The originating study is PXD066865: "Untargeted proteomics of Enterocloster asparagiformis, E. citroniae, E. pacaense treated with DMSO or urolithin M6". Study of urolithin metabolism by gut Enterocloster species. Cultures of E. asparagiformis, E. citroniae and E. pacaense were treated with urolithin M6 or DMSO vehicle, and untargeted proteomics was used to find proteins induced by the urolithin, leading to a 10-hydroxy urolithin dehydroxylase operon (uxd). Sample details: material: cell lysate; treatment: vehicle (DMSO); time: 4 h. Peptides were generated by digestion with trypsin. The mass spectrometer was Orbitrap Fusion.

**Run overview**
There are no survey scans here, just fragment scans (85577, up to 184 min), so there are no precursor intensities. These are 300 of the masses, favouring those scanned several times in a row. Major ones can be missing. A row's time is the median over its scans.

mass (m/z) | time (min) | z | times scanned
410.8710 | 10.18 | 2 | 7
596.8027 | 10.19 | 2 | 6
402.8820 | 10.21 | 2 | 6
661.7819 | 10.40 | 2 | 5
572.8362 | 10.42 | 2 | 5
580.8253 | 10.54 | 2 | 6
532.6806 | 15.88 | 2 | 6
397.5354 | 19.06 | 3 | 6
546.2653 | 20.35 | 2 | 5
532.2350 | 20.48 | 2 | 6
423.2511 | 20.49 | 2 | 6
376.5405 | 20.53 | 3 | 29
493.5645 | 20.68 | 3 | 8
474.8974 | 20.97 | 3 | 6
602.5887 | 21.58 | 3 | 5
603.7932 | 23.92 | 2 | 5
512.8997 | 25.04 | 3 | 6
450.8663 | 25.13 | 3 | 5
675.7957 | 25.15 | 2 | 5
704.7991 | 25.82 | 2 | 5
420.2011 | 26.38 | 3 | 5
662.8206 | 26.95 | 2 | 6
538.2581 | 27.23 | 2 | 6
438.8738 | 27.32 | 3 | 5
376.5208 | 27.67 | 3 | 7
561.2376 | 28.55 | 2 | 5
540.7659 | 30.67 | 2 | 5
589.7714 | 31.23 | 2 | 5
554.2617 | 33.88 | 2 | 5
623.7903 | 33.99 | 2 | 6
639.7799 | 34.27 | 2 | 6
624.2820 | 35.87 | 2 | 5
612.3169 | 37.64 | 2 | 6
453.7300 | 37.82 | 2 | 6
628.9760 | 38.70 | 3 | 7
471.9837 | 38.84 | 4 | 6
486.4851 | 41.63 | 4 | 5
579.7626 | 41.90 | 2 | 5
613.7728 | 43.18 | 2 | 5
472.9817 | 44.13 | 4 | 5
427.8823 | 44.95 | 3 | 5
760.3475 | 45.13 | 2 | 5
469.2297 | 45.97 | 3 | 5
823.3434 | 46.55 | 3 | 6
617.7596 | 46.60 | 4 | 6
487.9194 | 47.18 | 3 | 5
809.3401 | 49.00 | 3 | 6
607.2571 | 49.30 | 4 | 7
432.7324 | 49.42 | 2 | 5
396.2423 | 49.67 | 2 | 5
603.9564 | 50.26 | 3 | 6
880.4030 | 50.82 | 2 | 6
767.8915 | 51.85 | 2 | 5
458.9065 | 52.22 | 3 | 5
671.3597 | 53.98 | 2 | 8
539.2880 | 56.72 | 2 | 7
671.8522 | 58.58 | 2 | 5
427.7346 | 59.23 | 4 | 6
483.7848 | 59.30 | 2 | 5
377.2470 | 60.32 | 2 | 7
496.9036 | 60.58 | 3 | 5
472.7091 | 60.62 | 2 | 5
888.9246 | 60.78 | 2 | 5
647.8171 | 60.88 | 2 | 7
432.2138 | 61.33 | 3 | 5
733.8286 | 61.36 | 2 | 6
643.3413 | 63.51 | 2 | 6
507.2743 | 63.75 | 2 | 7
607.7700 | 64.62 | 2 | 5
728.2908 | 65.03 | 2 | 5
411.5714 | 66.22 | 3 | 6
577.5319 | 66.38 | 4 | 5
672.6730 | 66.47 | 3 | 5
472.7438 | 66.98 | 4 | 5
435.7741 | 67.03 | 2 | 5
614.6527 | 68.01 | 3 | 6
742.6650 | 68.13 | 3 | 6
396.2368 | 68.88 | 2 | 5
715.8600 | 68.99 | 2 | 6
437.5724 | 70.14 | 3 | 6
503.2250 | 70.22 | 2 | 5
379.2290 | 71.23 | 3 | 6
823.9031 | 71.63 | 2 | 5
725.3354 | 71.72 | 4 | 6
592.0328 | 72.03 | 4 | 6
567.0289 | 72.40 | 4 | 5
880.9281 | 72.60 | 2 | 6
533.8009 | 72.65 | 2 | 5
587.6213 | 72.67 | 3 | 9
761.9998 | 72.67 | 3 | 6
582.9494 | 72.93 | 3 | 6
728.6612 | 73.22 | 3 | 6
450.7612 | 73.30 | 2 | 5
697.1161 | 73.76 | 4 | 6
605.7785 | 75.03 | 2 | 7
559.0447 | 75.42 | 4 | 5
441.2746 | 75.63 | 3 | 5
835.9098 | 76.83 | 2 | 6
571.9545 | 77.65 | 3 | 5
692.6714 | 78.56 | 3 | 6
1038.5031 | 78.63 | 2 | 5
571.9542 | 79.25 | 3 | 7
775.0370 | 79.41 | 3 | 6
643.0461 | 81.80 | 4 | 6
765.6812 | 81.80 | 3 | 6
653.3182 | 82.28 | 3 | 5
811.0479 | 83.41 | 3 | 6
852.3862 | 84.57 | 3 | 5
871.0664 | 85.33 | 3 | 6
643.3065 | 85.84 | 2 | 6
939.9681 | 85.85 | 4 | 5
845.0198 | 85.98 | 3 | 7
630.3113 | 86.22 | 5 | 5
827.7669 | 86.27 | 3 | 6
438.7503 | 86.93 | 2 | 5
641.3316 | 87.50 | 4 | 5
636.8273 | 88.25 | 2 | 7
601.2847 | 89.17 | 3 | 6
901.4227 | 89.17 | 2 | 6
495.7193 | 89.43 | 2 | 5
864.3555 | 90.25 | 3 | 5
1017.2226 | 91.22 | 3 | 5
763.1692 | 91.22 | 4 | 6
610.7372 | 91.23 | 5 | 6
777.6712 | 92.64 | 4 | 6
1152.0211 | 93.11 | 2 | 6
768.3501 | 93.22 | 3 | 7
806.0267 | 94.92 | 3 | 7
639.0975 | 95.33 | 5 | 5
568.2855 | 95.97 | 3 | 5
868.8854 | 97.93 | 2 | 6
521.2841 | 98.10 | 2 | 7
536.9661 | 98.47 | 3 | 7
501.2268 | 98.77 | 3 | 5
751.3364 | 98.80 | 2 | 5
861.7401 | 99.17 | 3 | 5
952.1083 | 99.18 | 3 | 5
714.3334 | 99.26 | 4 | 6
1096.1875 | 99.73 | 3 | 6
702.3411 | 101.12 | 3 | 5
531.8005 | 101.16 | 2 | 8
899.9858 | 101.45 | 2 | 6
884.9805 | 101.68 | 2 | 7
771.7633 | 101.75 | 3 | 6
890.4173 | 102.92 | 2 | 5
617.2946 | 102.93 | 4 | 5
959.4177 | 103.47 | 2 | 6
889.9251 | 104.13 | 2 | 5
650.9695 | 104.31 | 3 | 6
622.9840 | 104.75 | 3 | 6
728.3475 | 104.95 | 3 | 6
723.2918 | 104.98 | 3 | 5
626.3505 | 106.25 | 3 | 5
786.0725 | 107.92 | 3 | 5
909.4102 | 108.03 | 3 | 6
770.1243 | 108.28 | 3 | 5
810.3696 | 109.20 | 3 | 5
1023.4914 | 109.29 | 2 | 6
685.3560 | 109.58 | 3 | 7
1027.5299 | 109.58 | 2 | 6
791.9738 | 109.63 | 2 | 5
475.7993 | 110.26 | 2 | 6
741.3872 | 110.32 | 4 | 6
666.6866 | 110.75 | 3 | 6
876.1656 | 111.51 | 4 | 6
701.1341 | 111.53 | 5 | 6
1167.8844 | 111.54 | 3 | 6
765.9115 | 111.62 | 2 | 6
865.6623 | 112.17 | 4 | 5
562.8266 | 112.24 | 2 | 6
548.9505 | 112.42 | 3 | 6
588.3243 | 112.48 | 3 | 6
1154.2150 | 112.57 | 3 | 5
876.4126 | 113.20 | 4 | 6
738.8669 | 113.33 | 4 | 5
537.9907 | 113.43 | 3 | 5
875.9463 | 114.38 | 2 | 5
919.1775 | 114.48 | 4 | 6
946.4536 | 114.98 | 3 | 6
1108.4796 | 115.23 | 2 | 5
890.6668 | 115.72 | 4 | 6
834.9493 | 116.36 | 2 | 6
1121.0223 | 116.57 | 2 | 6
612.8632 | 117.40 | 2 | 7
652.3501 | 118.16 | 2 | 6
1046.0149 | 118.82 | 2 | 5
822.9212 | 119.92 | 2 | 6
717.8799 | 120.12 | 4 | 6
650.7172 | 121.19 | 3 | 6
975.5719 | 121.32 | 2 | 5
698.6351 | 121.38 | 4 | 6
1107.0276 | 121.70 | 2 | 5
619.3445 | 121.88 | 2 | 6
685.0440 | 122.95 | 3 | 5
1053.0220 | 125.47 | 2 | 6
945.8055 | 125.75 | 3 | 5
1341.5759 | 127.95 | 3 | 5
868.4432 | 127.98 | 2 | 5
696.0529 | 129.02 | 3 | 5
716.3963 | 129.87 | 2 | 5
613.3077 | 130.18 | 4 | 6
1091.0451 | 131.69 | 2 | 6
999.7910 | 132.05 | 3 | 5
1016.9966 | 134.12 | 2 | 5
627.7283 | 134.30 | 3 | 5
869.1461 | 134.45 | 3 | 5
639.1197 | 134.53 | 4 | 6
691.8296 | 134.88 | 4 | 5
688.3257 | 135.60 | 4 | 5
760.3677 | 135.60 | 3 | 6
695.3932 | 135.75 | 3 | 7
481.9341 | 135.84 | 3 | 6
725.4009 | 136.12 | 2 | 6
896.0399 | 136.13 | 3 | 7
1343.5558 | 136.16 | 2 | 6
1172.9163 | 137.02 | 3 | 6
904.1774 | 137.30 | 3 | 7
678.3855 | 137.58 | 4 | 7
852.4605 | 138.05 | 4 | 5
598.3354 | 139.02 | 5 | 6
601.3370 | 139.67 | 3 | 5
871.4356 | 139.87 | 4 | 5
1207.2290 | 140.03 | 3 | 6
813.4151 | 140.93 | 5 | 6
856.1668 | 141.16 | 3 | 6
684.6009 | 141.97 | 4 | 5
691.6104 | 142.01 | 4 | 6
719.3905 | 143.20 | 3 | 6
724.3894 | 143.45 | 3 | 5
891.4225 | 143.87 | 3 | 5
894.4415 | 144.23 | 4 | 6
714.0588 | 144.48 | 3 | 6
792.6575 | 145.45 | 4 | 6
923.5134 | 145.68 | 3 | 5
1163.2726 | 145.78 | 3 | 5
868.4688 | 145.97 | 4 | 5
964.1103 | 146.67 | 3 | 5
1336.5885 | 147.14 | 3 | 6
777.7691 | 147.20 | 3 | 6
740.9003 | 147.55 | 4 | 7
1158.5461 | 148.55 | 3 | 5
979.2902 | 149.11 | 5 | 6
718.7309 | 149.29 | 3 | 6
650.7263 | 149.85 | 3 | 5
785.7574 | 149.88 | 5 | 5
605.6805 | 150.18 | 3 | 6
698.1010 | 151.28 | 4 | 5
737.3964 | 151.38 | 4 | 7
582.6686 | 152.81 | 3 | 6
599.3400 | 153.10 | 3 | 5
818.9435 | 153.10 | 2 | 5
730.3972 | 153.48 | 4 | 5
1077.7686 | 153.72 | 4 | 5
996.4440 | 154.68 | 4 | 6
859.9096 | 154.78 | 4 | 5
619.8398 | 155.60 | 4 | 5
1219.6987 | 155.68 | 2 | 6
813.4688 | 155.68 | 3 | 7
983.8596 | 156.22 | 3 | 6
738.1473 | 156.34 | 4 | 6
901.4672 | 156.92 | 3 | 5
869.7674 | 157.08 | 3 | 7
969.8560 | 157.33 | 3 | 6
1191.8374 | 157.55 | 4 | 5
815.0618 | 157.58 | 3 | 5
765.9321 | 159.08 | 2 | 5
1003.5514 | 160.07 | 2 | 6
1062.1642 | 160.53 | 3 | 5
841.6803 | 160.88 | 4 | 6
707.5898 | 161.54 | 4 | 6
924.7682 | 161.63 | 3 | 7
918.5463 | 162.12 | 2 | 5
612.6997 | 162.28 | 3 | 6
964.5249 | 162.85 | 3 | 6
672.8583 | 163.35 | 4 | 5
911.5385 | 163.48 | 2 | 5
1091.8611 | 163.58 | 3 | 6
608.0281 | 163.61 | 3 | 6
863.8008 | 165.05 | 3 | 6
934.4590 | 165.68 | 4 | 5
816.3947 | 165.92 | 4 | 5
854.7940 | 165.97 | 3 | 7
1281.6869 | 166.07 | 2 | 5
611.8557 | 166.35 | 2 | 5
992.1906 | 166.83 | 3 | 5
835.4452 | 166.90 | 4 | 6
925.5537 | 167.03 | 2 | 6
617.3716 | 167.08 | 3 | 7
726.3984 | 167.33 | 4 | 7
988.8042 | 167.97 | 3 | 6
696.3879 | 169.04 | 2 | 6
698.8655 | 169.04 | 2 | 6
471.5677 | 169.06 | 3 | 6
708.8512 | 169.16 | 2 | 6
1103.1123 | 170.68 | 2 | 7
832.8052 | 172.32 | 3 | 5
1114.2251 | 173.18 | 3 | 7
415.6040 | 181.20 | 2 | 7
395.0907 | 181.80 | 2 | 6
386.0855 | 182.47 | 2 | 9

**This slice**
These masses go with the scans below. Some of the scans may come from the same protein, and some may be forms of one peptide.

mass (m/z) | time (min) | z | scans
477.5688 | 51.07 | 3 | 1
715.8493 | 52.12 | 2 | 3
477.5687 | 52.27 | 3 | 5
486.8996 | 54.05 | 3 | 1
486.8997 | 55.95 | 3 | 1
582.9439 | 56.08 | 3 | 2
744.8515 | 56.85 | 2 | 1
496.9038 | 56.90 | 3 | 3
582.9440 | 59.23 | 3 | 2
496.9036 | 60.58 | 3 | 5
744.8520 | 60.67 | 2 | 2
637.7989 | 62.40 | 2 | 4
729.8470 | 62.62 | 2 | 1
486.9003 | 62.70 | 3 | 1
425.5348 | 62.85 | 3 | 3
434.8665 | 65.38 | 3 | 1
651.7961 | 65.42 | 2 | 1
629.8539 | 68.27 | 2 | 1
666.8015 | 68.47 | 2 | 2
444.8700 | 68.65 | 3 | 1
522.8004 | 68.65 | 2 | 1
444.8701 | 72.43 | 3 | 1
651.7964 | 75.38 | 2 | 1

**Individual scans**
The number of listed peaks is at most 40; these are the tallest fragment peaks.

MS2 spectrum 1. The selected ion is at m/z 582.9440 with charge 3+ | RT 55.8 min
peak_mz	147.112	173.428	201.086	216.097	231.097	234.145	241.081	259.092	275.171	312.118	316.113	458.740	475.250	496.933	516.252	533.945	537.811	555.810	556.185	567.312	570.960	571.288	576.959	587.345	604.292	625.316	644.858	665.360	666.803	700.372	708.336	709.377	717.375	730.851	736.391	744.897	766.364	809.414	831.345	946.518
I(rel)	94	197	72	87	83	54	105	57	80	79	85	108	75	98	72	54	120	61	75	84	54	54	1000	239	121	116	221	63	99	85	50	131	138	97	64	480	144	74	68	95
Fragment annotation:
- y1 +K, 147.112
- y2 +S, 234.145
- y5 +FSV, 567.312
- y7^2+ +YK[Carboxymethyl], 458.740
- y8^2+ +D, 516.252
- y11^2+ +DAD, 666.803
- y12^2+ +K, 730.851
- y13^2+ +A, 766.364
- b2 +TN, 216.097
- b8, 831.345
- y6-NH3, 736.391
Candidate peptides:
  TNAKDADDYK[Carboxymethyl]FSVSK, 70%
Protein: Cell wall-binding repeat protein (CLOSTASPAR_06705, C0DBP8, [Clostridium] asparagiforme), if the peptide is right

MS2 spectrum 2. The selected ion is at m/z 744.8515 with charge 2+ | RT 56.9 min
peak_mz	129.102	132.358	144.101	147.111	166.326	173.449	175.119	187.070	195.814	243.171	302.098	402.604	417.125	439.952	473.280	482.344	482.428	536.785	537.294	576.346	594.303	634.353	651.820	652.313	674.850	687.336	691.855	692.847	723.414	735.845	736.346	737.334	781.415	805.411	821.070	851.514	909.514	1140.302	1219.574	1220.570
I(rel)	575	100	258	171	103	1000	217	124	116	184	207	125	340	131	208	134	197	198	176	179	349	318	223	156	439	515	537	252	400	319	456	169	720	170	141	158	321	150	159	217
Fragment annotation:
- y1 +R, 175.119
- y5, 576.346
- y6 +F, 723.414
- y7 +K[Carboxymethyl], 909.514
- y9^2+ +DY, 594.303
- y10^2+ +D, 651.820
- y11^2+ +A, 687.336
- b2 +DA, 187.070
- b3 +D, 302.098
- b4 +D, 417.125
- p-H2O^2+, 735.845
- p-NH3^2+, 736.346
Candidate peptides:
  DADDYK[Carboxymethyl]FSVSKR, 50%
  DADDYKFSVSK[Carboxymethyl]R, 20%
Protein: Cell wall-binding repeat protein (CLOSTASPAR_06705, C0DBP8, [Clostridium] asparagiforme), if the peptide is right

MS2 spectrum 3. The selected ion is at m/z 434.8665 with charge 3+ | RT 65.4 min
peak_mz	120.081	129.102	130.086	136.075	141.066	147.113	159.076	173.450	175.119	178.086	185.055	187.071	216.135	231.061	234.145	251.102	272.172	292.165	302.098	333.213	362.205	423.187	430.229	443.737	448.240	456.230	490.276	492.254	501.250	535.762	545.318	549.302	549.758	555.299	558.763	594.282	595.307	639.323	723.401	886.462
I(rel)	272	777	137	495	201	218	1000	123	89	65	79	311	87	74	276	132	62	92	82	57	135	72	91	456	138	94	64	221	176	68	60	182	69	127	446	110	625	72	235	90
Fragment annotation:
- y1 +K, 147.113
- y2 +S, 234.145
- y3 +V, 333.213
- y4 +S[Formyl], 448.240
- y5 +F, 595.307
- y6 +K, 723.401
- y6^2+, 362.205
- y7 +Y, 886.462
- y7^2+, 443.737
- y8^2+ +D, 501.250
- y9^2+ +D, 558.763
- y10^2+ +A, 594.282
- b2 +DA, 187.071
- b3 +D, 302.098
- y1-H2O, 129.102
- y1-NH3, 130.086
- y2-H2O, 216.135
- y4-H2O, 430.229
- y9-H2O^2+, 549.758
- a2, 159.076
- DD internal, 231.061
- YK internal, 292.165
- imm F, 120.081
- imm Y, 136.075
Candidate peptides:
  DADDYKFS[Formyl]VSK, 90%
Protein: Cell wall-binding repeat protein (CLOSTASPAR_06705, C0DBP8, [Clostridium] asparagiforme)

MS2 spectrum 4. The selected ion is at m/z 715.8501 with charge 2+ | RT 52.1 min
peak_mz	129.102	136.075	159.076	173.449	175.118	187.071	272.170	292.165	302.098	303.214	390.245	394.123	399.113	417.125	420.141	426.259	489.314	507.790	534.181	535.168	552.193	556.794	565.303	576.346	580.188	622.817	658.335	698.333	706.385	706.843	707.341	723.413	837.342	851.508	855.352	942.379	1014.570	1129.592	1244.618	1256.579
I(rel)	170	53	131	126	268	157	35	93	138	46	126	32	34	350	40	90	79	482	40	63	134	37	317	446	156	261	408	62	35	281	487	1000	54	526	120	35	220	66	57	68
Compared with scan 3, this peptide measures about 128.11 Da heavier. The peaks in common include that scan's b2 and b3. Moved by the same mass, divided by the ion's charge: that scan's y4 to 576.346 (y5 here), y5 to 723.413 (y6 here), y6 to 851.508 (y7 here), y6^2+ to 426.259 (y7^2+ here), y7 to 1014.570 (y8 here).
Fragment annotation:
- y1 +R, 175.118
- y2 +K, 303.214
- y3 +S, 390.245
- y4 +V, 489.314
- y5 +S, 576.346
- y6 +F, 723.413
- y7 +K, 851.508
- y7^2+, 426.259
- y8 +Y, 1014.570
- y8^2+, 507.790
- y9 +D, 1129.592
- y9^2+, 565.303
- y10 +D, 1244.618
- y10^2+, 622.817
- y11^2+ +A, 658.335
- b2 +DA, 187.071
- b3 +D, 302.098
- b4 +D, 417.125
- b5 +Y, 580.188
- b7 +KF, 855.352
- b8 +S, 942.379
- b11 +VSK, 1256.579
- y6-NH3, 706.385
- y9-NH3^2+, 556.794
- b4-H2O, 399.113
- b7-H2O, 837.342
- a2, 159.076
- a5, 552.193
- p-H2O^2+, 706.843
- p-NH3^2+, 707.341
- YK internal, 292.165
- DDY internal, 394.123
- imm Y, 136.075
Candidate peptides:
  DADDYKFSVSKR, 99%
Protein: Cell wall-binding repeat protein (CLOSTASPAR_06705, C0DBP8, [Clostridium] asparagiforme)

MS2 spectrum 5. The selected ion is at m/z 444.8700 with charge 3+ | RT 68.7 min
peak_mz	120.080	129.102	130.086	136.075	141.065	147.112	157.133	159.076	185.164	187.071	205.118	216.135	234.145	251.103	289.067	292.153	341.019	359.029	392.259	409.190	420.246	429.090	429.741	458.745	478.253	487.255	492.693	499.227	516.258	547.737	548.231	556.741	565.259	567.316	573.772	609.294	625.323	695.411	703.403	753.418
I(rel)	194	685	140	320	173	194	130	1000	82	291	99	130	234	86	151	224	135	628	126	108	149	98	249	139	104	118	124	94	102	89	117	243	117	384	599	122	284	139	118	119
Compared with scan 3, this peptide measures about 30.01 Da heavier. Shared peaks include scan 3's b2, y1 and y2. Shifted by that mass, divided by the ion's charge: scan 3's y6 to 753.418, y7^2+ to 458.745, y8^2+ to 516.258, y9^2+ to 573.772, y10^2+ to 609.294.
Fragment annotation:
- y1 +K, 147.112
- y2 +S, 234.145
- y4 +SV, 420.246
- y5 +F, 567.316
- y6 +K[Carboxymethyl], 753.418
- y7^2+ +Y, 458.745
- y8^2+ +D, 516.258
- y9^2+ +D, 573.772
- y10^2+ +A, 609.294
- b2 +DA, 187.071
- y1-H2O, 129.102
- y1-NH3, 130.086
- y2-H2O, 216.135
- y9-NH3^2+, 565.259
- a2, 159.076
- imm F, 120.080
- imm Y, 136.075
Candidate peptides:
  DADDYK[Carboxymethyl]FSVSK, 70%
Protein: Cell wall-binding repeat protein (CLOSTASPAR_06705, C0DBP8, [Clostridium] asparagiforme), if the peptide is right

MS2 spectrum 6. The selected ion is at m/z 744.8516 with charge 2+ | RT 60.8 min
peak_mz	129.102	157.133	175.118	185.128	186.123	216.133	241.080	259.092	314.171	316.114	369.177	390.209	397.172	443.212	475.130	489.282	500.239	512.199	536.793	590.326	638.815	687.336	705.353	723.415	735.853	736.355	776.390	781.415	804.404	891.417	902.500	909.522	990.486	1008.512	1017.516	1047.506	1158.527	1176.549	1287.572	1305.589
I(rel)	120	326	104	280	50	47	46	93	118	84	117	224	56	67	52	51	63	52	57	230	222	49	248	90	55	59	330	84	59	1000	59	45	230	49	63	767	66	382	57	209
Fragment annotation:
- y1 +R, 175.118
- y6, 723.415
- y7 +K[Carboxymethyl], 909.522
- y8^2+ +Y, 536.793
- y11^2+ +ADD, 687.336
- p-H2O^2+, 735.853
- p-H2O^2+ M+1, 736.355
Candidate peptides:
  DADDYK[Carboxymethyl]FSVSKR, 25%
  DADDYKFSVSK[Carboxymethyl]R, 10%
Protein: Cell wall-binding repeat protein (CLOSTASPAR_06705, C0DBP8, [Clostridium] asparagiforme), if the peptide is right

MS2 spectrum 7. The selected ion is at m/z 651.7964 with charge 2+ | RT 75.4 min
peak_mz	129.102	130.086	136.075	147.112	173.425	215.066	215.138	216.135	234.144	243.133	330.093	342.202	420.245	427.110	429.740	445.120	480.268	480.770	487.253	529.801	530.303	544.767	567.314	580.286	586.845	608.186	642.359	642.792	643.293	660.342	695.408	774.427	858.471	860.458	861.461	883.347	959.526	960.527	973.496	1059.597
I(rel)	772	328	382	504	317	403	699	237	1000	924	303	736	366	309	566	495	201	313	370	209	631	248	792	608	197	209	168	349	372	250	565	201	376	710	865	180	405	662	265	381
Fragment annotation:
- y1 +K, 147.112
- y2 +S, 234.144
- y4 +SV, 420.245
- y5 +F, 567.314
- y6 +K, 695.408
- y7 +Y, 858.471
- y7^2+, 429.740
- y8 +D, 973.496
- y8^2+, 487.253
- y9^2+ +D, 544.767
- y10^2+ +A, 580.286
- b2 +[Formyl]-DA, 215.066
- b3 +D, 330.093
- b4 +D, 445.120
- b5 +Y, 608.186
- b7 +KF, 883.347
- y1-H2O, 129.102
- y1-NH3, 130.086
- y2-H2O, 216.135
- b4-H2O, 427.110
- p-H2O^2+, 642.792
- imm Y, 136.075
- p-H2O^2+ M+1, 643.293
Candidate peptides:
  [Formyl]-DADDYKFSVSK, 85%
Protein: Cell wall-binding repeat protein (CLOSTASPAR_06705, C0DBP8, [Clostridium] asparagiforme)

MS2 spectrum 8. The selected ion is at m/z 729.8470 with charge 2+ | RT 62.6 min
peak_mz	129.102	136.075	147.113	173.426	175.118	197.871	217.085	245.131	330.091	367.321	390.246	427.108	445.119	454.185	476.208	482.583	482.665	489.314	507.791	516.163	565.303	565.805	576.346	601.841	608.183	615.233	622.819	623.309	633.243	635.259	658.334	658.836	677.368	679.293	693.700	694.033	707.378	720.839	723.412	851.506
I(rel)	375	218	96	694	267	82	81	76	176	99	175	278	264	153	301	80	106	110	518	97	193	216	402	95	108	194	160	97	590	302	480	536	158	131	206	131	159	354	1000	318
Relative to scan 4, the neutral mass is about 27.99 Da heavier. Shared peaks include scan 4's y4, y5, y6, y7, y8^2+, y9^2+, y10^2+ and y11^2+. Moved by the same mass: that scan's b3 to 330.091, b4 to 445.119, b5 to 608.183.
Fragment annotation:
- y1 +R, 175.118
- y3 +SK, 390.246
- y4 +V, 489.314
- y5 +S, 576.346
- y6 +F, 723.412
- y7 +K, 851.506
- y8^2+ +Y, 507.791
- y9^2+ +D, 565.303
- y10^2+ +D, 622.819
- y11^2+ +A, 658.334
- b3 +[Formyl]-DAD, 330.091
- b4 +D, 445.119
- b5 +Y, 608.183
- b4-H2O, 427.108
- p-H2O^2+, 720.839
- imm Y, 136.075
- y9^2+ M+1, 565.805
- y11^2+ M+1, 658.836
Candidate peptides:
  [Formyl]-DADDYKFSVSKR, 85%
Protein: Cell wall-binding repeat protein (CLOSTASPAR_06705, C0DBP8, [Clostridium] asparagiforme)

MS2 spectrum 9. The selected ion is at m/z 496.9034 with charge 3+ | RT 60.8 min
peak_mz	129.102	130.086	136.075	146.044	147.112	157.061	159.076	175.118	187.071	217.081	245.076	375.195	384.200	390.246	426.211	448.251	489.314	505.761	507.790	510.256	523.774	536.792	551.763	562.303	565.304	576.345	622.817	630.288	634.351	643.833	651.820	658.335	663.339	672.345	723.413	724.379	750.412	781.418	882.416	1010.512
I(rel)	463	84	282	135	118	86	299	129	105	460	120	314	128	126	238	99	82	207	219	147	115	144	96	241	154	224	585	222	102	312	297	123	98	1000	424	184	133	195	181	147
Fragment annotation: no ion series assigned
Candidate peptides: not identified

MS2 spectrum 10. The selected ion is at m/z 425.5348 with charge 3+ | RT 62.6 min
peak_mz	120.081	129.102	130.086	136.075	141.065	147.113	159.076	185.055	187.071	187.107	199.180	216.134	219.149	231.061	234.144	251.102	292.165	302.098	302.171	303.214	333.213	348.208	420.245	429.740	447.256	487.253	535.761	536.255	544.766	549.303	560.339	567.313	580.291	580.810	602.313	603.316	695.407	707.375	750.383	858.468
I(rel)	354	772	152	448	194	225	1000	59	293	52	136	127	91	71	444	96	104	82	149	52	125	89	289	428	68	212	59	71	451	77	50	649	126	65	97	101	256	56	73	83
Compared with scan 3, the neutral mass is about 28.00 Da lighter. The peaks in common include that scan's b2, b3, y1, y2 and y3. Moved by the same mass, divided by the ion's charge: that scan's y4 to 420.245, y5 to 567.313, y6 to 695.407, y6^2+ to 348.208, y7 to 858.468.
Fragment annotation:
- y1 +K, 147.113
- y2 +S, 234.144
- y3 +V, 333.213
- y4 +S, 420.245
- y5 +F, 567.313
- y6 +K, 695.407
- y6^2+, 348.208
- y7 +Y, 858.468
- y7^2+, 429.740
- y8^2+ +D, 487.253
- y9^2+ +D, 544.766
- y10^2+ +A, 580.291
- b2 +DA, 187.071
- b3 +D, 302.098
- y1-H2O, 129.102
- y1-NH3, 130.086
- y2-H2O, 216.134
- y5-H2O, 549.303
- y9-H2O^2+, 535.761
- y9-NH3^2+, 536.255
- a2, 159.076
- SV internal, 187.107
- DD internal, 231.061
- YK internal, 292.165
- imm F, 120.081
- imm Y, 136.075
Candidate peptides:
  DADDYKFSVSK, 99%
Protein: Cell wall-binding repeat protein (CLOSTASPAR_06705, C0DBP8, [Clostridium] asparagiforme)

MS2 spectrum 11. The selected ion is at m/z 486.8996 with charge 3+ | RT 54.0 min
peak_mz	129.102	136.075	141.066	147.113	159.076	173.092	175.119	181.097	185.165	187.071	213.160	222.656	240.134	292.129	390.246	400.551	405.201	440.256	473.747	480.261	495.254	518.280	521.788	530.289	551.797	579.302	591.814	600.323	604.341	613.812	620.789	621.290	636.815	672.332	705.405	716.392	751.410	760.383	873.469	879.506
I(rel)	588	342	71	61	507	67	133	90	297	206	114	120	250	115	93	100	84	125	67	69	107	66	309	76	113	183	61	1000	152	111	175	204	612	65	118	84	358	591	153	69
Against scan 4, the neutral mass is about 27.99 Da heavier. Recurring here: scan 4's b2, y1 and y3. Moved by the same mass, divided by the ion's charge: scan 4's y5 to 604.341, y6 to 751.410, y7 to 879.506, y7^2+ to 440.256, y8^2+ to 521.788.
Fragment annotation:
- y1 +R, 175.119
- y3 +SK, 390.246
- y5 +S[Formyl]V, 604.341
- y6 +F, 751.410
- y7 +K, 879.506
- y7^2+, 440.256
- y8^2+ +Y, 521.788
- y9^2+ +D, 579.302
- y10^2+ +D, 636.815
- y11^2+ +A, 672.332
- b2 +DA, 187.071
- a2, 159.076
- imm Y, 136.075
Candidate peptides:
  DADDYKFS[Formyl]VSKR, 85%
Protein: Cell wall-binding repeat protein (CLOSTASPAR_06705, C0DBP8, [Clostridium] asparagiforme)

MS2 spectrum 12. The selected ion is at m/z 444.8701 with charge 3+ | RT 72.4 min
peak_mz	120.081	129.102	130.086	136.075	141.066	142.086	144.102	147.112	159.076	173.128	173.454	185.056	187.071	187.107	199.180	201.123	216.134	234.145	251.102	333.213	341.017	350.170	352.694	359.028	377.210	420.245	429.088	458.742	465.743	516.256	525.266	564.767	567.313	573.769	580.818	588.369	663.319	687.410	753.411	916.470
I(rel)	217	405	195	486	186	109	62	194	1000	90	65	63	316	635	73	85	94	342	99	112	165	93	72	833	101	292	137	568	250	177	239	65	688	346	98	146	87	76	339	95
Against scan 10, the neutral mass is about 58.01 Da heavier. The peaks in common include that scan's b2, y1, y2, y3, y4 and y5. Moved by the same mass, divided by the ion's charge: that scan's y6 to 753.411, y6^2+ to 377.210, y7 to 916.470, y7^2+ to 458.742, y8^2+ to 516.256.
Fragment annotation:
- y1 +K, 147.112
- y2 +S, 234.145
- y3 +V, 333.213
- y4 +S, 420.245
- y5 +F, 567.313
- y6 +K[Carboxymethyl], 753.411
- y6^2+, 377.210
- y7 +Y, 916.470
- y7^2+, 458.742
- y8^2+ +D, 516.256
- y9^2+ +D, 573.769
- b2 +DA, 187.071
- y1-H2O, 129.102
- y1-NH3, 130.086
- y2-H2O, 216.134
- y9-H2O^2+, 564.767
- a2, 159.076
- SV internal, 187.107
- YK[Carboxymethyl] internal, 350.170
- imm F, 120.081
- imm Y, 136.075
Candidate peptides:
  DADDYK[Carboxymethyl]FSVSK, 75%
Protein: Cell wall-binding repeat protein (CLOSTASPAR_06705, C0DBP8, [Clostridium] asparagiforme), if the peptide is right

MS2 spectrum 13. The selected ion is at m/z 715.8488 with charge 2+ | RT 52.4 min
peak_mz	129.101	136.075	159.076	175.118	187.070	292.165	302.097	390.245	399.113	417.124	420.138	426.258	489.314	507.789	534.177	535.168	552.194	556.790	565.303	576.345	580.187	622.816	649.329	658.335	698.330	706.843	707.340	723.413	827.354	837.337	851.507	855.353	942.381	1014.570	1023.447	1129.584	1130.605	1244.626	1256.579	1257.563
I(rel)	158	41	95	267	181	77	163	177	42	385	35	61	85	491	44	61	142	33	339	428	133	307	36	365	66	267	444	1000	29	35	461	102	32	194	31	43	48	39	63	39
The same precursor as scan 4 and at about the same time. Shared peaks include that scan's y7, y7^2+, y8, y8^2+, y9^2+, y10, y10^2+ and y11^2+.
Fragment annotation:
- y1 +R, 175.118
- y3 +SK, 390.245
- y4 +V, 489.314
- y5 +S, 576.345
- y6 +F, 723.413
- y7 +K, 851.507
- y7^2+, 426.258
- y8 +Y, 1014.570
- y8^2+, 507.789
- y9^2+ +D, 565.303
- y10 +D, 1244.626
- y10^2+, 622.816
- y11^2+ +A, 658.335
- b2 +DA, 187.070
- b3 +D, 302.097
- b4 +D, 417.124
- b5 +Y, 580.187
- b7 +KF, 855.353
- b8 +S, 942.381
- b11 +VSK, 1256.579
- y9-NH3^2+, 556.790
- y11-H2O^2+, 649.329
- b4-H2O, 399.113
- b7-H2O, 837.337
- b9-H2O, 1023.447
- a2, 159.076
- a5, 552.194
- a7, 827.354
- p-H2O^2+, 706.843
- p-NH3^2+, 707.340
- YK internal, 292.165
- imm Y, 136.075
Candidate peptides:
  DADDYKFSVSKR, 99%
Protein: Cell wall-binding repeat protein (CLOSTASPAR_06705, C0DBP8, [Clostridium] asparagiforme)

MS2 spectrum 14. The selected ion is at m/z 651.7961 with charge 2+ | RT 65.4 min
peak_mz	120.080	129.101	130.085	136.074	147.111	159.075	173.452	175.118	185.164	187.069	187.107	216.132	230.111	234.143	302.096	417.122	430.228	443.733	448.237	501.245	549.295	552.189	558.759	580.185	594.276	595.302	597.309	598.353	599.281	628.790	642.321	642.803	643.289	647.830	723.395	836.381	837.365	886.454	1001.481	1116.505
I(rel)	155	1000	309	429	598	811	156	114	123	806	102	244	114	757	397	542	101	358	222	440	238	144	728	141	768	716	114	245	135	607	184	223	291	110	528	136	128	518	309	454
The same neutral mass as scan 3, at another charge and at about the same time. The peaks in common include that scan's y4, y5, y6, y7, y7^2+, y8^2+, y9^2+ and y10^2+.
Fragment annotation:
- y1 +K, 147.111
- y2 +S, 234.143
- y4 +S[Formyl]V, 448.237
- y5 +F, 595.302
- y6 +K, 723.395
- y7 +Y, 886.454
- y7^2+, 443.733
- y8 +D, 1001.481
- y8^2+, 501.245
- y9 +D, 1116.505
- y9^2+, 558.759
- y10^2+ +A, 594.276
- b2 +DA, 187.069
- b3 +D, 302.096
- b4 +D, 417.122
- b5 +Y, 580.185
- y1-H2O, 129.101
- y1-NH3, 130.085
- y2-H2O, 216.132
- y4-H2O, 430.228
- a2, 159.075
- a5, 552.189
- VS internal, 187.107
- imm F, 120.080
- imm Y, 136.074
Candidate peptides:
  DADDYKFS[Formyl]VSK, 90%
Protein: Cell wall-binding repeat protein (CLOSTASPAR_06705, C0DBP8, [Clostridium] asparagiforme)

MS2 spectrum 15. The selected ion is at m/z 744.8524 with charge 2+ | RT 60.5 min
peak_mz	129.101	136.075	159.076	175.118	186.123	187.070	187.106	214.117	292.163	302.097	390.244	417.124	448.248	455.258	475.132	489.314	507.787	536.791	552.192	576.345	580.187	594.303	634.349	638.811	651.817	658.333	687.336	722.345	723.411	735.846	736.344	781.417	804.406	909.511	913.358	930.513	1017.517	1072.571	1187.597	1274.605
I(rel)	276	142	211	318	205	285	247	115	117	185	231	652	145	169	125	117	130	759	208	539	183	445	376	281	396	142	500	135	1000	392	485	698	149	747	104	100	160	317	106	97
Against scan 4, the neutral mass is about 58.00 Da heavier. Recurring here: that scan's b3, b4, b5, y1, y3, y4, y5 and y6. Shifted by that mass, divided by the ion's charge: scan 4's b7 to 913.358, y7 to 909.511, y7^2+ to 455.258, y8 to 1072.571, y8^2+ to 536.791.
Fragment annotation:
- y1 +R, 175.118
- y3 +SK, 390.244
- y4 +V, 489.314
- y5 +S, 576.345
- y6 +F, 723.411
- y7 +K[Carboxymethyl], 909.511
- y7^2+, 455.258
- y8 +Y, 1072.571
- y8^2+, 536.791
- y9 +D, 1187.597
- y9^2+, 594.303
- y10^2+ +D, 651.817
- y11^2+ +A, 687.336
- b2 +DA, 187.070
- b3 +D, 302.097
- b4 +D, 417.124
- b5 +Y, 580.187
- b7 +K[Carboxymethyl]F, 913.358
- a2, 159.076
- a5, 552.192
- p-H2O^2+, 735.846
- p-NH3^2+, 736.344
- SV internal, 187.106
- imm Y, 136.075
Candidate peptides:
  DADDYK[Carboxymethyl]FSVSKR, 70%
Protein: Cell wall-binding repeat protein (CLOSTASPAR_06705, C0DBP8, [Clostridium] asparagiforme), if the peptide is right

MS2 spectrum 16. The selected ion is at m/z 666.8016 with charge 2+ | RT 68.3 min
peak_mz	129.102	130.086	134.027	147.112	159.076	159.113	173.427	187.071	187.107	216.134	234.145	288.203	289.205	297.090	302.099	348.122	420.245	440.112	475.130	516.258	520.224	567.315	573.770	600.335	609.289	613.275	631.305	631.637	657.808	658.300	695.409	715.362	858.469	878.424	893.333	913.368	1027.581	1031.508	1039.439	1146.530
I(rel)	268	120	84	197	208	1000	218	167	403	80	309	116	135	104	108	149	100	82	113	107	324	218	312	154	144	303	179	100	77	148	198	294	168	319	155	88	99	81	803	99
Fragment annotation: no ion series assigned
Candidate peptides: no confident match

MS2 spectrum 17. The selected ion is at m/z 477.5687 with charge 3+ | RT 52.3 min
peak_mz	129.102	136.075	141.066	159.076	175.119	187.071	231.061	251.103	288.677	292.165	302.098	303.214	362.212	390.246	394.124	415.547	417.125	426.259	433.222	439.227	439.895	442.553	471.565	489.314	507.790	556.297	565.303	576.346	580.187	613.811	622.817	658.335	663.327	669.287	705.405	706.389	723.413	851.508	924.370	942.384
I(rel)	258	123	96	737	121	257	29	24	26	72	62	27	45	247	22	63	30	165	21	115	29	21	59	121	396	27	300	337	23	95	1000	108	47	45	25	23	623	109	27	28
Same neutral mass as scan 13, in a different charge state and at about the same time. Recurring here: that scan's y5, y6, y7, y7^2+, y8^2+, y9^2+, y10^2+ and y11^2+.
Fragment annotation:
- y1 +R, 175.119
- y2 +K, 303.214
- y3 +S, 390.246
- y4 +V, 489.314
- y5 +S, 576.346
- y5^2+, 288.677
- y6 +F, 723.413
- y6^2+, 362.212
- y7 +K, 851.508
- y7^2+, 426.259
- y8^2+ +Y, 507.790
- y9^2+ +D, 565.303
- y10^2+ +D, 622.817
- y10^3+, 415.547
- y11^2+ +A, 658.335
- y11^3+, 439.227
- b2 +DA, 187.071
- b3 +D, 302.098
- b4 +D, 417.125
- b5 +Y, 580.187
- b8 +KFS, 942.384
- y6-H2O, 705.405
- y6-NH3, 706.389
- y9-H2O^2+, 556.297
- y10-H2O^2+, 613.811
- b8-H2O, 924.370
- a2, 159.076
- p-H2O^3+, 471.565
- DD internal, 231.061
- YK internal, 292.165
- DDY internal, 394.124
- imm Y, 136.075
Candidate peptides:
  DADDYKFSVSKR, 99%
Protein: Cell wall-binding repeat protein (CLOSTASPAR_06705, C0DBP8, [Clostridium] asparagiforme)

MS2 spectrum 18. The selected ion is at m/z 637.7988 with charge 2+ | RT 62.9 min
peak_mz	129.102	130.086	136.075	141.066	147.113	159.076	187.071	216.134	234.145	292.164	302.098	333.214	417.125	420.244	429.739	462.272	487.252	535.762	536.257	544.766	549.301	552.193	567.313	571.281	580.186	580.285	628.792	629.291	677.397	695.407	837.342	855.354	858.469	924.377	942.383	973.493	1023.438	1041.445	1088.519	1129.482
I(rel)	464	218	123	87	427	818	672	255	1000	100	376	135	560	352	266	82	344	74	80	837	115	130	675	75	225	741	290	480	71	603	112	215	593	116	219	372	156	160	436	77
Same neutral mass as scan 10, at another charge and at about the same time. Recurring here: scan 10's y4, y5, y6, y7, y7^2+, y8^2+, y9^2+ and y10^2+.
Fragment annotation:
- y1 +K, 147.113
- y2 +S, 234.145
- y3 +V, 333.214
- y4 +S, 420.244
- y5 +F, 567.313
- y6 +K, 695.407
- y7 +Y, 858.469
- y7^2+, 429.739
- y8 +D, 973.493
- y8^2+, 487.252
- y9 +D, 1088.519
- y9^2+, 544.766
- y10^2+ +A, 580.285
- b2 +DA, 187.071
- b3 +D, 302.098
- b4 +D, 417.125
- b5 +Y, 580.186
- b7 +KF, 855.354
- b8 +S, 942.383
- b9 +V, 1041.445
- y1-H2O, 129.102
- y1-NH3, 130.086
- y2-H2O, 216.134
- y5-H2O, 549.301
- y6-H2O, 677.397
- y9-H2O^2+, 535.762
- y9-NH3^2+, 536.257
- y10-H2O^2+, 571.281
- b7-H2O, 837.342
- b8-H2O, 924.377
- b9-H2O, 1023.438
- a2, 159.076
- a5, 552.193
- p-H2O^2+, 628.792
- p-NH3^2+, 629.291
- YK internal, 292.164
- KFSV internal, 462.272
- imm Y, 136.075
Candidate peptides:
  DADDYKFSVSK, 99%
Protein: Cell wall-binding repeat protein (CLOSTASPAR_06705, C0DBP8, [Clostridium] asparagiforme)

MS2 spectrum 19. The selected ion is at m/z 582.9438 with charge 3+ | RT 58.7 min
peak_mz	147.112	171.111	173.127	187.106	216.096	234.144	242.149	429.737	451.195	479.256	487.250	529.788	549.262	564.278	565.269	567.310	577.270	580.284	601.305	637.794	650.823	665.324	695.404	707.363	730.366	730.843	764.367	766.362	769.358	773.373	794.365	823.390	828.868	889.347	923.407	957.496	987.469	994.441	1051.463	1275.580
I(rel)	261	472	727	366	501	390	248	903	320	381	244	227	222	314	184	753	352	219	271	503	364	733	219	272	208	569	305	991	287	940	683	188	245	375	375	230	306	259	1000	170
Relative to scan 18, this peptide measures about 472.23 Da heavier. The peaks in common include that scan's y1, y2, y5, y6, y7^2+, y8^2+ and y10^2+. Moved by the same mass: that scan's b4 to 889.347 (b8 here).
Fragment annotation:
- y1 +K, 147.112
- y2 +S, 234.144
- y5 +FSV, 567.310
- y6 +K, 695.404
- y7^2+ +Y, 429.737
- y8^2+ +D, 487.250
- y10^2+ +AD, 580.284
- y11^2+ +D, 637.794
- y12^2+ +K[Carboxymethyl], 730.843
- y13^2+ +A, 766.362
- y14^2+ +N, 823.390
- y14^3+, 549.262
- b2 +TN, 216.096
- b8, 889.347
- p-NH3^3+, 577.270
Candidate peptides:
  TNAK[Carboxymethyl]DADDYKFSVSK, 75%
Protein: Cell wall-binding repeat protein (CLOSTASPAR_06705, C0DBP8, [Clostridium] asparagiforme), if the peptide is right

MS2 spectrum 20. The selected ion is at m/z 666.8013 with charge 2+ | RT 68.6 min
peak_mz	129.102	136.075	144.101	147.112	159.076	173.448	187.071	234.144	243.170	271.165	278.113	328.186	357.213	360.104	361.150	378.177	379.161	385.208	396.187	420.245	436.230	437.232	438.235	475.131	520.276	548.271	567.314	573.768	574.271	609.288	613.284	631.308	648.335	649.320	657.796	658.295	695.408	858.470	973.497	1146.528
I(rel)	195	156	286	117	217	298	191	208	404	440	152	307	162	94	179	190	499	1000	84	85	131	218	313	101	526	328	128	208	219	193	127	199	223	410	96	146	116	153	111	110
Fragment annotation: no ion series assigned
Candidate peptides: unknown

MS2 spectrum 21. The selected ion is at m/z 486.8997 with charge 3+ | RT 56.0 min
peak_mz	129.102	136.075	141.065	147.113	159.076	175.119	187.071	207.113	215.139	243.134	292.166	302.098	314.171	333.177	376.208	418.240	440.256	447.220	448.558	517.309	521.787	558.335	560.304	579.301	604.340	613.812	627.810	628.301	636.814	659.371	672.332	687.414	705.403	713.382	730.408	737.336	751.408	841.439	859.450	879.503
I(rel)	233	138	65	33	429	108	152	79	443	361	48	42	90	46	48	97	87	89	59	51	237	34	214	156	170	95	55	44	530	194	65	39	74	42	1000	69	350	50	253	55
Same precursor as scan 11, but 2 min later. A modification may sit on another residue here, which would move the fragments between the two sites. Shared peaks include that scan's y5, y6, y7, y7^2+, y8^2+, y9^2+, y10^2+ and y11^2+.
Fragment annotation:
- y1 +R, 175.119
- y3 +S[Formyl]K, 418.240
- y4 +V, 517.309
- y5 +S, 604.340
- y6 +F, 751.408
- y6^2+, 376.208
- y7 +K, 879.503
- y7^2+, 440.256
- y8^2+ +Y, 521.787
- y9^2+ +D, 579.301
- y10^2+ +D, 636.814
- y11^2+ +A, 672.332
- y11^3+, 448.558
- b2 +DA, 187.071
- b3 +D, 302.098
- y10-H2O^2+, 627.810
- y10-NH3^2+, 628.301
- a2, 159.076
- YK internal, 292.166
- imm Y, 136.075
Candidate peptides:
  DADDYKFSVS[Formyl]KR, 90%
Protein: Cell wall-binding repeat protein (CLOSTASPAR_06705, C0DBP8, [Clostridium] asparagiforme)

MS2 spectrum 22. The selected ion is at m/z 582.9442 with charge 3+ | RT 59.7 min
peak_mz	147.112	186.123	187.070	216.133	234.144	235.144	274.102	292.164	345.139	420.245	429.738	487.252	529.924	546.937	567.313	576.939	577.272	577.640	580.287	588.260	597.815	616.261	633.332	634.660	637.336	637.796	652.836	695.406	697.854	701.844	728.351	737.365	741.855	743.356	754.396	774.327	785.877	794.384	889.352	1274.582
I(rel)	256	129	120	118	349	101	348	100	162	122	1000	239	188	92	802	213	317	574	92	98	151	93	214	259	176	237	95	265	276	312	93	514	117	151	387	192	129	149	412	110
Fragment annotation: no ion series assigned
Candidate peptides: none found

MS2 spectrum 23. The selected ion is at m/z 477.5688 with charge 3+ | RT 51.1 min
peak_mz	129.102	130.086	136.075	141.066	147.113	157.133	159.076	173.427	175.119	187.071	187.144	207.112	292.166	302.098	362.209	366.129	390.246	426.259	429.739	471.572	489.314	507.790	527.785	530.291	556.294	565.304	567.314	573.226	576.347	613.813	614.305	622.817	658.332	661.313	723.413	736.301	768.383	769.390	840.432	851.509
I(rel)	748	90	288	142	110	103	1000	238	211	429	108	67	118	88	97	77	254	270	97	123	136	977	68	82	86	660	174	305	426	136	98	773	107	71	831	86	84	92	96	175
The same precursor as scan 17. The peaks in common include scan 17's y6, y6^2+, y7, y7^2+, y8^2+, y9^2+, y10^2+ and y11^2+.
Fragment annotation:
- y1 +R, 175.119
- y3 +SK, 390.246
- y4 +V, 489.314
- y5 +S, 576.347
- y6 +F, 723.413
- y6^2+, 362.209
- y7 +K, 851.509
- y7^2+, 426.259
- y8^2+ +Y, 507.790
- y9^2+ +D, 565.304
- y10^2+ +D, 622.817
- y11^2+ +A, 658.332
- b2 +DA, 187.071
- b3 +D, 302.098
- y9-H2O^2+, 556.294
- y10-H2O^2+, 613.813
- y10-NH3^2+, 614.305
- a2, 159.076
- YK internal, 292.166
- imm Y, 136.075
Candidate peptides:
  DADDYKFSVSKR, 99%
Protein: Cell wall-binding repeat protein (CLOSTASPAR_06705, C0DBP8, [Clostridium] asparagiforme)

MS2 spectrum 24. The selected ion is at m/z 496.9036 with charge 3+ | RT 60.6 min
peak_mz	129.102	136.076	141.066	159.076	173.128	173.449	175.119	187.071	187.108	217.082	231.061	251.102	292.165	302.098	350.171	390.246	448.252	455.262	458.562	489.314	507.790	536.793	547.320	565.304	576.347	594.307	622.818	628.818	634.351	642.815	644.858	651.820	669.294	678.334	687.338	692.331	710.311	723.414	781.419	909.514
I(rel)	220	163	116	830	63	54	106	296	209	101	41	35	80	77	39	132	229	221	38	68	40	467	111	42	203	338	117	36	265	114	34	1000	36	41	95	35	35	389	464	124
Fragment annotation:
- y1 +R, 175.119
- y3 +SK, 390.246
- y4 +V, 489.314
- y5 +S, 576.347
- y6 +F, 723.414
- y7 +K[Carboxymethyl], 909.514
- y7^2+, 455.262
- y8^2+ +Y, 536.793
- y9^2+ +D, 594.307
- y10^2+ +D, 651.820
- y11^2+ +A, 687.338
- y11^3+, 458.562
- b2 +DA, 187.071
- b3 +D, 302.098
- y10-H2O^2+, 642.815
- y11-H2O^2+, 678.334
- a2, 159.076
- SV internal, 187.108
- DD internal, 231.061
- YK[Carboxymethyl] internal, 350.171
- imm Y, 136.076
Candidate peptides:
  DADDYK[Carboxymethyl]FSVSKR, 40%
  DADDYKFSVSK[Carboxymethyl]R, 30%
Protein: Cell wall-binding repeat protein (CLOSTASPAR_06705, C0DBP8, [Clostridium] asparagiforme), if the peptide is right

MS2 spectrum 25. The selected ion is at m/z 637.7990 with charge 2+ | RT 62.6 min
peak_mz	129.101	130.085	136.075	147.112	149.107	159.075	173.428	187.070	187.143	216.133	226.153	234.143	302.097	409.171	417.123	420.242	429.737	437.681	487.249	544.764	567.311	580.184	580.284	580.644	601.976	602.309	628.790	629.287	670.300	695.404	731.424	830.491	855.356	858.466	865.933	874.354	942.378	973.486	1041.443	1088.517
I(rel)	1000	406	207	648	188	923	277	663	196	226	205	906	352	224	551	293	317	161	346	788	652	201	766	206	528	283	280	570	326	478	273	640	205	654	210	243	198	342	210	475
Same precursor as scan 18 and at about the same time. Recurring here: scan 18's y6, y7, y7^2+, y8, y8^2+, y9, y9^2+ and y10^2+.
Fragment annotation:
- y1 +K, 147.112
- y2 +S, 234.143
- y4 +SV, 420.242
- y5 +F, 567.311
- y6 +K, 695.404
- y7 +Y, 858.466
- y7^2+, 429.737
- y8 +D, 973.486
- y8^2+, 487.249
- y9 +D, 1088.517
- y9^2+, 544.764
- y10^2+ +A, 580.284
- b2 +DA, 187.070
- b3 +D, 302.097
- b4 +D, 417.123
- b5 +Y, 580.184
- b8 +KFS, 942.378
- b9 +V, 1041.443
- y1-H2O, 129.101
- y1-NH3, 130.085
- y2-H2O, 216.133
- a2, 159.075
- p-H2O^2+, 628.790
- p-NH3^2+, 629.287
- imm Y, 136.075
Candidate peptides:
  DADDYKFSVSK, 99%
Protein: Cell wall-binding repeat protein (CLOSTASPAR_06705, C0DBP8, [Clostridium] asparagiforme)

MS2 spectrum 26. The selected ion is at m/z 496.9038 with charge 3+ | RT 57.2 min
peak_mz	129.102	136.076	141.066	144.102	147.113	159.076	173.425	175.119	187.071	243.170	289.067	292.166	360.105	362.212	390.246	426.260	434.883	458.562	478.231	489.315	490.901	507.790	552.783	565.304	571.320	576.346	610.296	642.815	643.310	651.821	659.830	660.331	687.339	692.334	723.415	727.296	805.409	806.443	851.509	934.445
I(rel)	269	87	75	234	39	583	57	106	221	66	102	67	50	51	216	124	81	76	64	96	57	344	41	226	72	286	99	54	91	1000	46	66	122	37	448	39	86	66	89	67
Fragment annotation: no ion series assigned
Candidate peptides: no peptide assigned

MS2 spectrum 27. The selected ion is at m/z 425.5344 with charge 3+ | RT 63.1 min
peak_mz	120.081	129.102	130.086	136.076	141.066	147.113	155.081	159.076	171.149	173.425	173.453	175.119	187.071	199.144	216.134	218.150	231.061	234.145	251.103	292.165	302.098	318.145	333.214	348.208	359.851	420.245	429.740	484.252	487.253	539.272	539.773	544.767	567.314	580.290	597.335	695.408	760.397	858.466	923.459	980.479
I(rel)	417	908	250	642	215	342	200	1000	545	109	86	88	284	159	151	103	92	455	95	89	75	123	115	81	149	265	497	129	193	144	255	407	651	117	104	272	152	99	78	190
Same precursor as scan 10 and at about the same time. Shared peaks include scan 10's y5, y6, y6^2+, y7, y7^2+, y8^2+, y9^2+ and y10^2+.
Fragment annotation:
- y1 +K, 147.113
- y2 +S, 234.145
- y3 +V, 333.214
- y4 +S, 420.245
- y5 +F, 567.314
- y6 +K, 695.408
- y6^2+, 348.208
- y7 +Y, 858.466
- y7^2+, 429.740
- y8^2+ +D, 487.253
- y9^2+ +D, 544.767
- y10^2+ +A, 580.290
- b2 +DA, 187.071
- b3 +D, 302.098
- y1-H2O, 129.102
- y1-NH3, 130.086
- y2-H2O, 216.134
- a2, 159.076
- DD internal, 231.061
- YK internal, 292.165
- imm F, 120.081
- imm Y, 136.076
Candidate peptides:
  DADDYKFSVSK, 99%
Protein: Cell wall-binding repeat protein (CLOSTASPAR_06705, C0DBP8, [Clostridium] asparagiforme)

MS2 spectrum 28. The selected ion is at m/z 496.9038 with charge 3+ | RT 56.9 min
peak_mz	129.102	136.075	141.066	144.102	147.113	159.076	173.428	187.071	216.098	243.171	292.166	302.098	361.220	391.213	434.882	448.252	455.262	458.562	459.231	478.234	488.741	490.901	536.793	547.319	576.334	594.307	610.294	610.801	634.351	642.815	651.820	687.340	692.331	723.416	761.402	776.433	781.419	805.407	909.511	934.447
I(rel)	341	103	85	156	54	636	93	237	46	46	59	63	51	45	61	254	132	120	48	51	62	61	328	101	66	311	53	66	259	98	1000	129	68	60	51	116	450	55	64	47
Against scan 4, the neutral mass is about 58.00 Da heavier. The peaks in common include scan 4's b2 and b3. Moved by the same mass: scan 4's y2 to 361.220, y3 to 448.252, y4 to 547.319, y5 to 634.351, y6 to 781.419.
Fragment annotation:
- y2 +K[Carboxymethyl]R, 361.220
- y3 +S, 448.252
- y4 +V, 547.319
- y5 +S, 634.351
- y6 +F, 781.419
- y6^2+, 391.213
- y7 +K, 909.511
- y7^2+, 455.262
- y8^2+ +Y, 536.793
- y9^2+ +D, 594.307
- y10^2+ +D, 651.820
- y10^3+, 434.882
- y11^2+ +A, 687.340
- y11^3+, 458.562
- b2 +DA, 187.071
- b3 +D, 302.098
- y10-H2O^2+, 642.815
- a2, 159.076
- p-H2O^3+, 490.901
- YK internal, 292.166
- imm Y, 136.075
Candidate peptides:
  DADDYKFSVSK[Carboxymethyl]R, 65%
Protein: Cell wall-binding repeat protein (CLOSTASPAR_06705, C0DBP8, [Clostridium] asparagiforme), if the peptide is right

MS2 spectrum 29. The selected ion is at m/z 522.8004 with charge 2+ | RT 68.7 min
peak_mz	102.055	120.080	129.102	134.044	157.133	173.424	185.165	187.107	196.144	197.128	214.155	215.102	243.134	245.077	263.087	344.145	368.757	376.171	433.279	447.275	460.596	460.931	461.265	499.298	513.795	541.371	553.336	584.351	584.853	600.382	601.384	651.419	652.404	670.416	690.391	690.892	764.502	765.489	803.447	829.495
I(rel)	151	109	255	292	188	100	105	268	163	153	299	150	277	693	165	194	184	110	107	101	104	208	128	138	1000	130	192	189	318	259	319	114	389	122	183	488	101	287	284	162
Fragment annotation:
- y1 +D, 134.044
- y2 +E, 263.087
- y3 +L, 376.171
- y7, 803.447
- y2-H2O, 245.077
- b5-NH3, 553.336
- b6-H2O, 651.419
- b6-NH3, 652.404
- b7-H2O, 764.502
- b7-NH3, 765.489
- b8-H2O^2+, 447.275
- a2, 214.155
- p-H2O^2+, 513.795
- LE internal, 243.134
- imm E, 102.055
Candidate peptides:
  QITKVVLED, 99%
Protein: Cell wall-binding repeat protein (CLOSTASPAR_06705, C0DBP8, [Clostridium] asparagiforme)

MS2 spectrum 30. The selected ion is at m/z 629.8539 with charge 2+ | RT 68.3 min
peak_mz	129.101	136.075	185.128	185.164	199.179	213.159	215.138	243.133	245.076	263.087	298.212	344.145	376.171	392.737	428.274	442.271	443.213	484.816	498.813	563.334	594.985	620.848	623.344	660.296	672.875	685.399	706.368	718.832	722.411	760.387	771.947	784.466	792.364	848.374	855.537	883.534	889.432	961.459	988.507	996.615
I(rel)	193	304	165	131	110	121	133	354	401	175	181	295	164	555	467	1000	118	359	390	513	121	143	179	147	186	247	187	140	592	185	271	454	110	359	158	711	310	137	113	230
Fragment annotation:
- y2 +ED, 263.087
- y3 +L, 376.171
- b5, 685.399
- b6 +V, 784.466
- b6^2+, 392.737
- b7 +V, 883.534
- b7^2+, 442.271
- b8 +L, 996.615
- b8^2+, 498.813
- b9^2+ +E, 563.334
- y2-H2O, 245.076
- a7, 855.537
- p-H2O^2+, 620.848
- VL-CO internal, 185.164
- VL internal, 213.159
- IT internal, 215.138
- LE internal, 243.133
Candidate peptides:
  RQITK[Carboxymethyl]VVLED, 70%
Protein: Cell wall-binding repeat protein (CLOSTASPAR_06705, C0DBP8, [Clostridium] asparagiforme), if the peptide is right

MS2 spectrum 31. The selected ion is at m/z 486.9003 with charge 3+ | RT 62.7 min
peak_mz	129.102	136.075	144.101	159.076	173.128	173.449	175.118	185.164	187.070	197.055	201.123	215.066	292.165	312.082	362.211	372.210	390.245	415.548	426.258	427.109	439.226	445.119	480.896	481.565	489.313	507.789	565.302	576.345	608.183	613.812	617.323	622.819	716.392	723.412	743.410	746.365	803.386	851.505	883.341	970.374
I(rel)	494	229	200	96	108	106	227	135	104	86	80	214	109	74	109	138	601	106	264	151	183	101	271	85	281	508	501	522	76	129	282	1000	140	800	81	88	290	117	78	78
The same neutral mass as scan 8, in a different charge state and at about the same time. Shared peaks include scan 8's y3, y4, y5, y6, y7, y8^2+, y9^2+ and y10^2+.
Fragment annotation:
- y1 +R, 175.118
- y3 +SK, 390.245
- y4 +V, 489.313
- y5 +S, 576.345
- y6 +F, 723.412
- y6^2+, 362.211
- y7 +K, 851.505
- y7^2+, 426.258
- y8^2+ +Y, 507.789
- y9^2+ +D, 565.302
- y10^2+ +D, 622.819
- y10^3+, 415.548
- y11^3+ +A, 439.226
- b2 +[Formyl]-DA, 215.066
- b4 +DD, 445.119
- b5 +Y, 608.183
- b7 +KF, 883.341
- b8 +S, 970.374
- y10-H2O^2+, 613.812
- b2-H2O, 197.055
- b3-H2O, 312.082
- b4-H2O, 427.109
- a2, 187.070
- p-H2O^3+, 480.896
- YK internal, 292.165
- imm Y, 136.075
Candidate peptides:
  [Formyl]-DADDYKFSVSKR, 75%
Protein: Cell wall-binding repeat protein (CLOSTASPAR_06705, C0DBP8, [Clostridium] asparagiforme), if the peptide is right

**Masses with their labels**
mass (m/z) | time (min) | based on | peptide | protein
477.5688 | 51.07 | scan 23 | DADDYKFSVSKR | Cell wall-binding repeat protein (C0DBP8)
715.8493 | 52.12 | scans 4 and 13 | DADDYKFSVSKR | Cell wall-binding repeat protein (C0DBP8)
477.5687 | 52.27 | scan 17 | DADDYKFSVSKR | Cell wall-binding repeat protein (C0DBP8)
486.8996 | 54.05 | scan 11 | DADDYKFS[Formyl]VSKR | Cell wall-binding repeat protein (C0DBP8)
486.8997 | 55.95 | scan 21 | DADDYKFSVS[Formyl]KR | Cell wall-binding repeat protein (C0DBP8)
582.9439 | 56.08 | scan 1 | TNAKDADDYK[Carboxymethyl]FSVSK (uncertain) | Cell wall-binding repeat protein (C0DBP8), if the peptide is right
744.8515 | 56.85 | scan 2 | DADDYK[Carboxymethyl]FSVSKR (only a guess) | Cell wall-binding repeat protein (C0DBP8), if the peptide is right
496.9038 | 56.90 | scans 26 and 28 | DADDYKFSVSK[Carboxymethyl]R (uncertain) | Cell wall-binding repeat protein (C0DBP8), if the peptide is right
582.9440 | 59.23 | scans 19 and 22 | TNAK[Carboxymethyl]DADDYKFSVSK (uncertain) | Cell wall-binding repeat protein (C0DBP8), if the peptide is right
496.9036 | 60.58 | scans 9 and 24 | DADDYK[Carboxymethyl]FSVSKR (only a guess) | Cell wall-binding repeat protein (C0DBP8), if the peptide is right
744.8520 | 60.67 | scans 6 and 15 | DADDYK[Carboxymethyl]FSVSKR (uncertain) | Cell wall-binding repeat protein (C0DBP8), if the peptide is right
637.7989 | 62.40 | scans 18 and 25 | DADDYKFSVSK | Cell wall-binding repeat protein (C0DBP8)
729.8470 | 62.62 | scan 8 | [Formyl]-DADDYKFSVSKR | Cell wall-binding repeat protein (C0DBP8)
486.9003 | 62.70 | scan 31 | [Formyl]-DADDYKFSVSKR (uncertain) | Cell wall-binding repeat protein (C0DBP8), if the peptide is right
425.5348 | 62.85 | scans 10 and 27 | DADDYKFSVSK | Cell wall-binding repeat protein (C0DBP8)
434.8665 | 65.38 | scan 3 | DADDYKFS[Formyl]VSK | Cell wall-binding repeat protein (C0DBP8)
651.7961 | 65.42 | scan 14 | DADDYKFS[Formyl]VSK | Cell wall-binding repeat protein (C0DBP8)
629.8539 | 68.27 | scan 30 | RQITK[Carboxymethyl]VVLED (uncertain) | Cell wall-binding repeat protein (C0DBP8), if the peptide is right
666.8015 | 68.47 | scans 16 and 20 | unlabelled | -
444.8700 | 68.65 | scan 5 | DADDYK[Carboxymethyl]FSVSK (uncertain) | Cell wall-binding repeat protein (C0DBP8), if the peptide is right
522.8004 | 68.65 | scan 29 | QITKVVLED | Cell wall-binding repeat protein (C0DBP8)
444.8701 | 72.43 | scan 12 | DADDYK[Carboxymethyl]FSVSK (uncertain) | Cell wall-binding repeat protein (C0DBP8), if the peptide is right
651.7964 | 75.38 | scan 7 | [Formyl]-DADDYKFSVSK | Cell wall-binding repeat protein (C0DBP8)

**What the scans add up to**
- Scans 3, 4, 7, 8, 10, 11, 13, 14, 17, 18, 21, 23, 25, 27 and 29: 3 peptides of Cell wall-binding repeat protein (CLOSTASPAR_06705, C0DBP8, [Clostridium] asparagiforme). These scans cover residues 481-501 of its 501 residues. Scans 1, 2, 5, 6, 12, 15, 19, 24, 28, 30 and 31 may belong here too.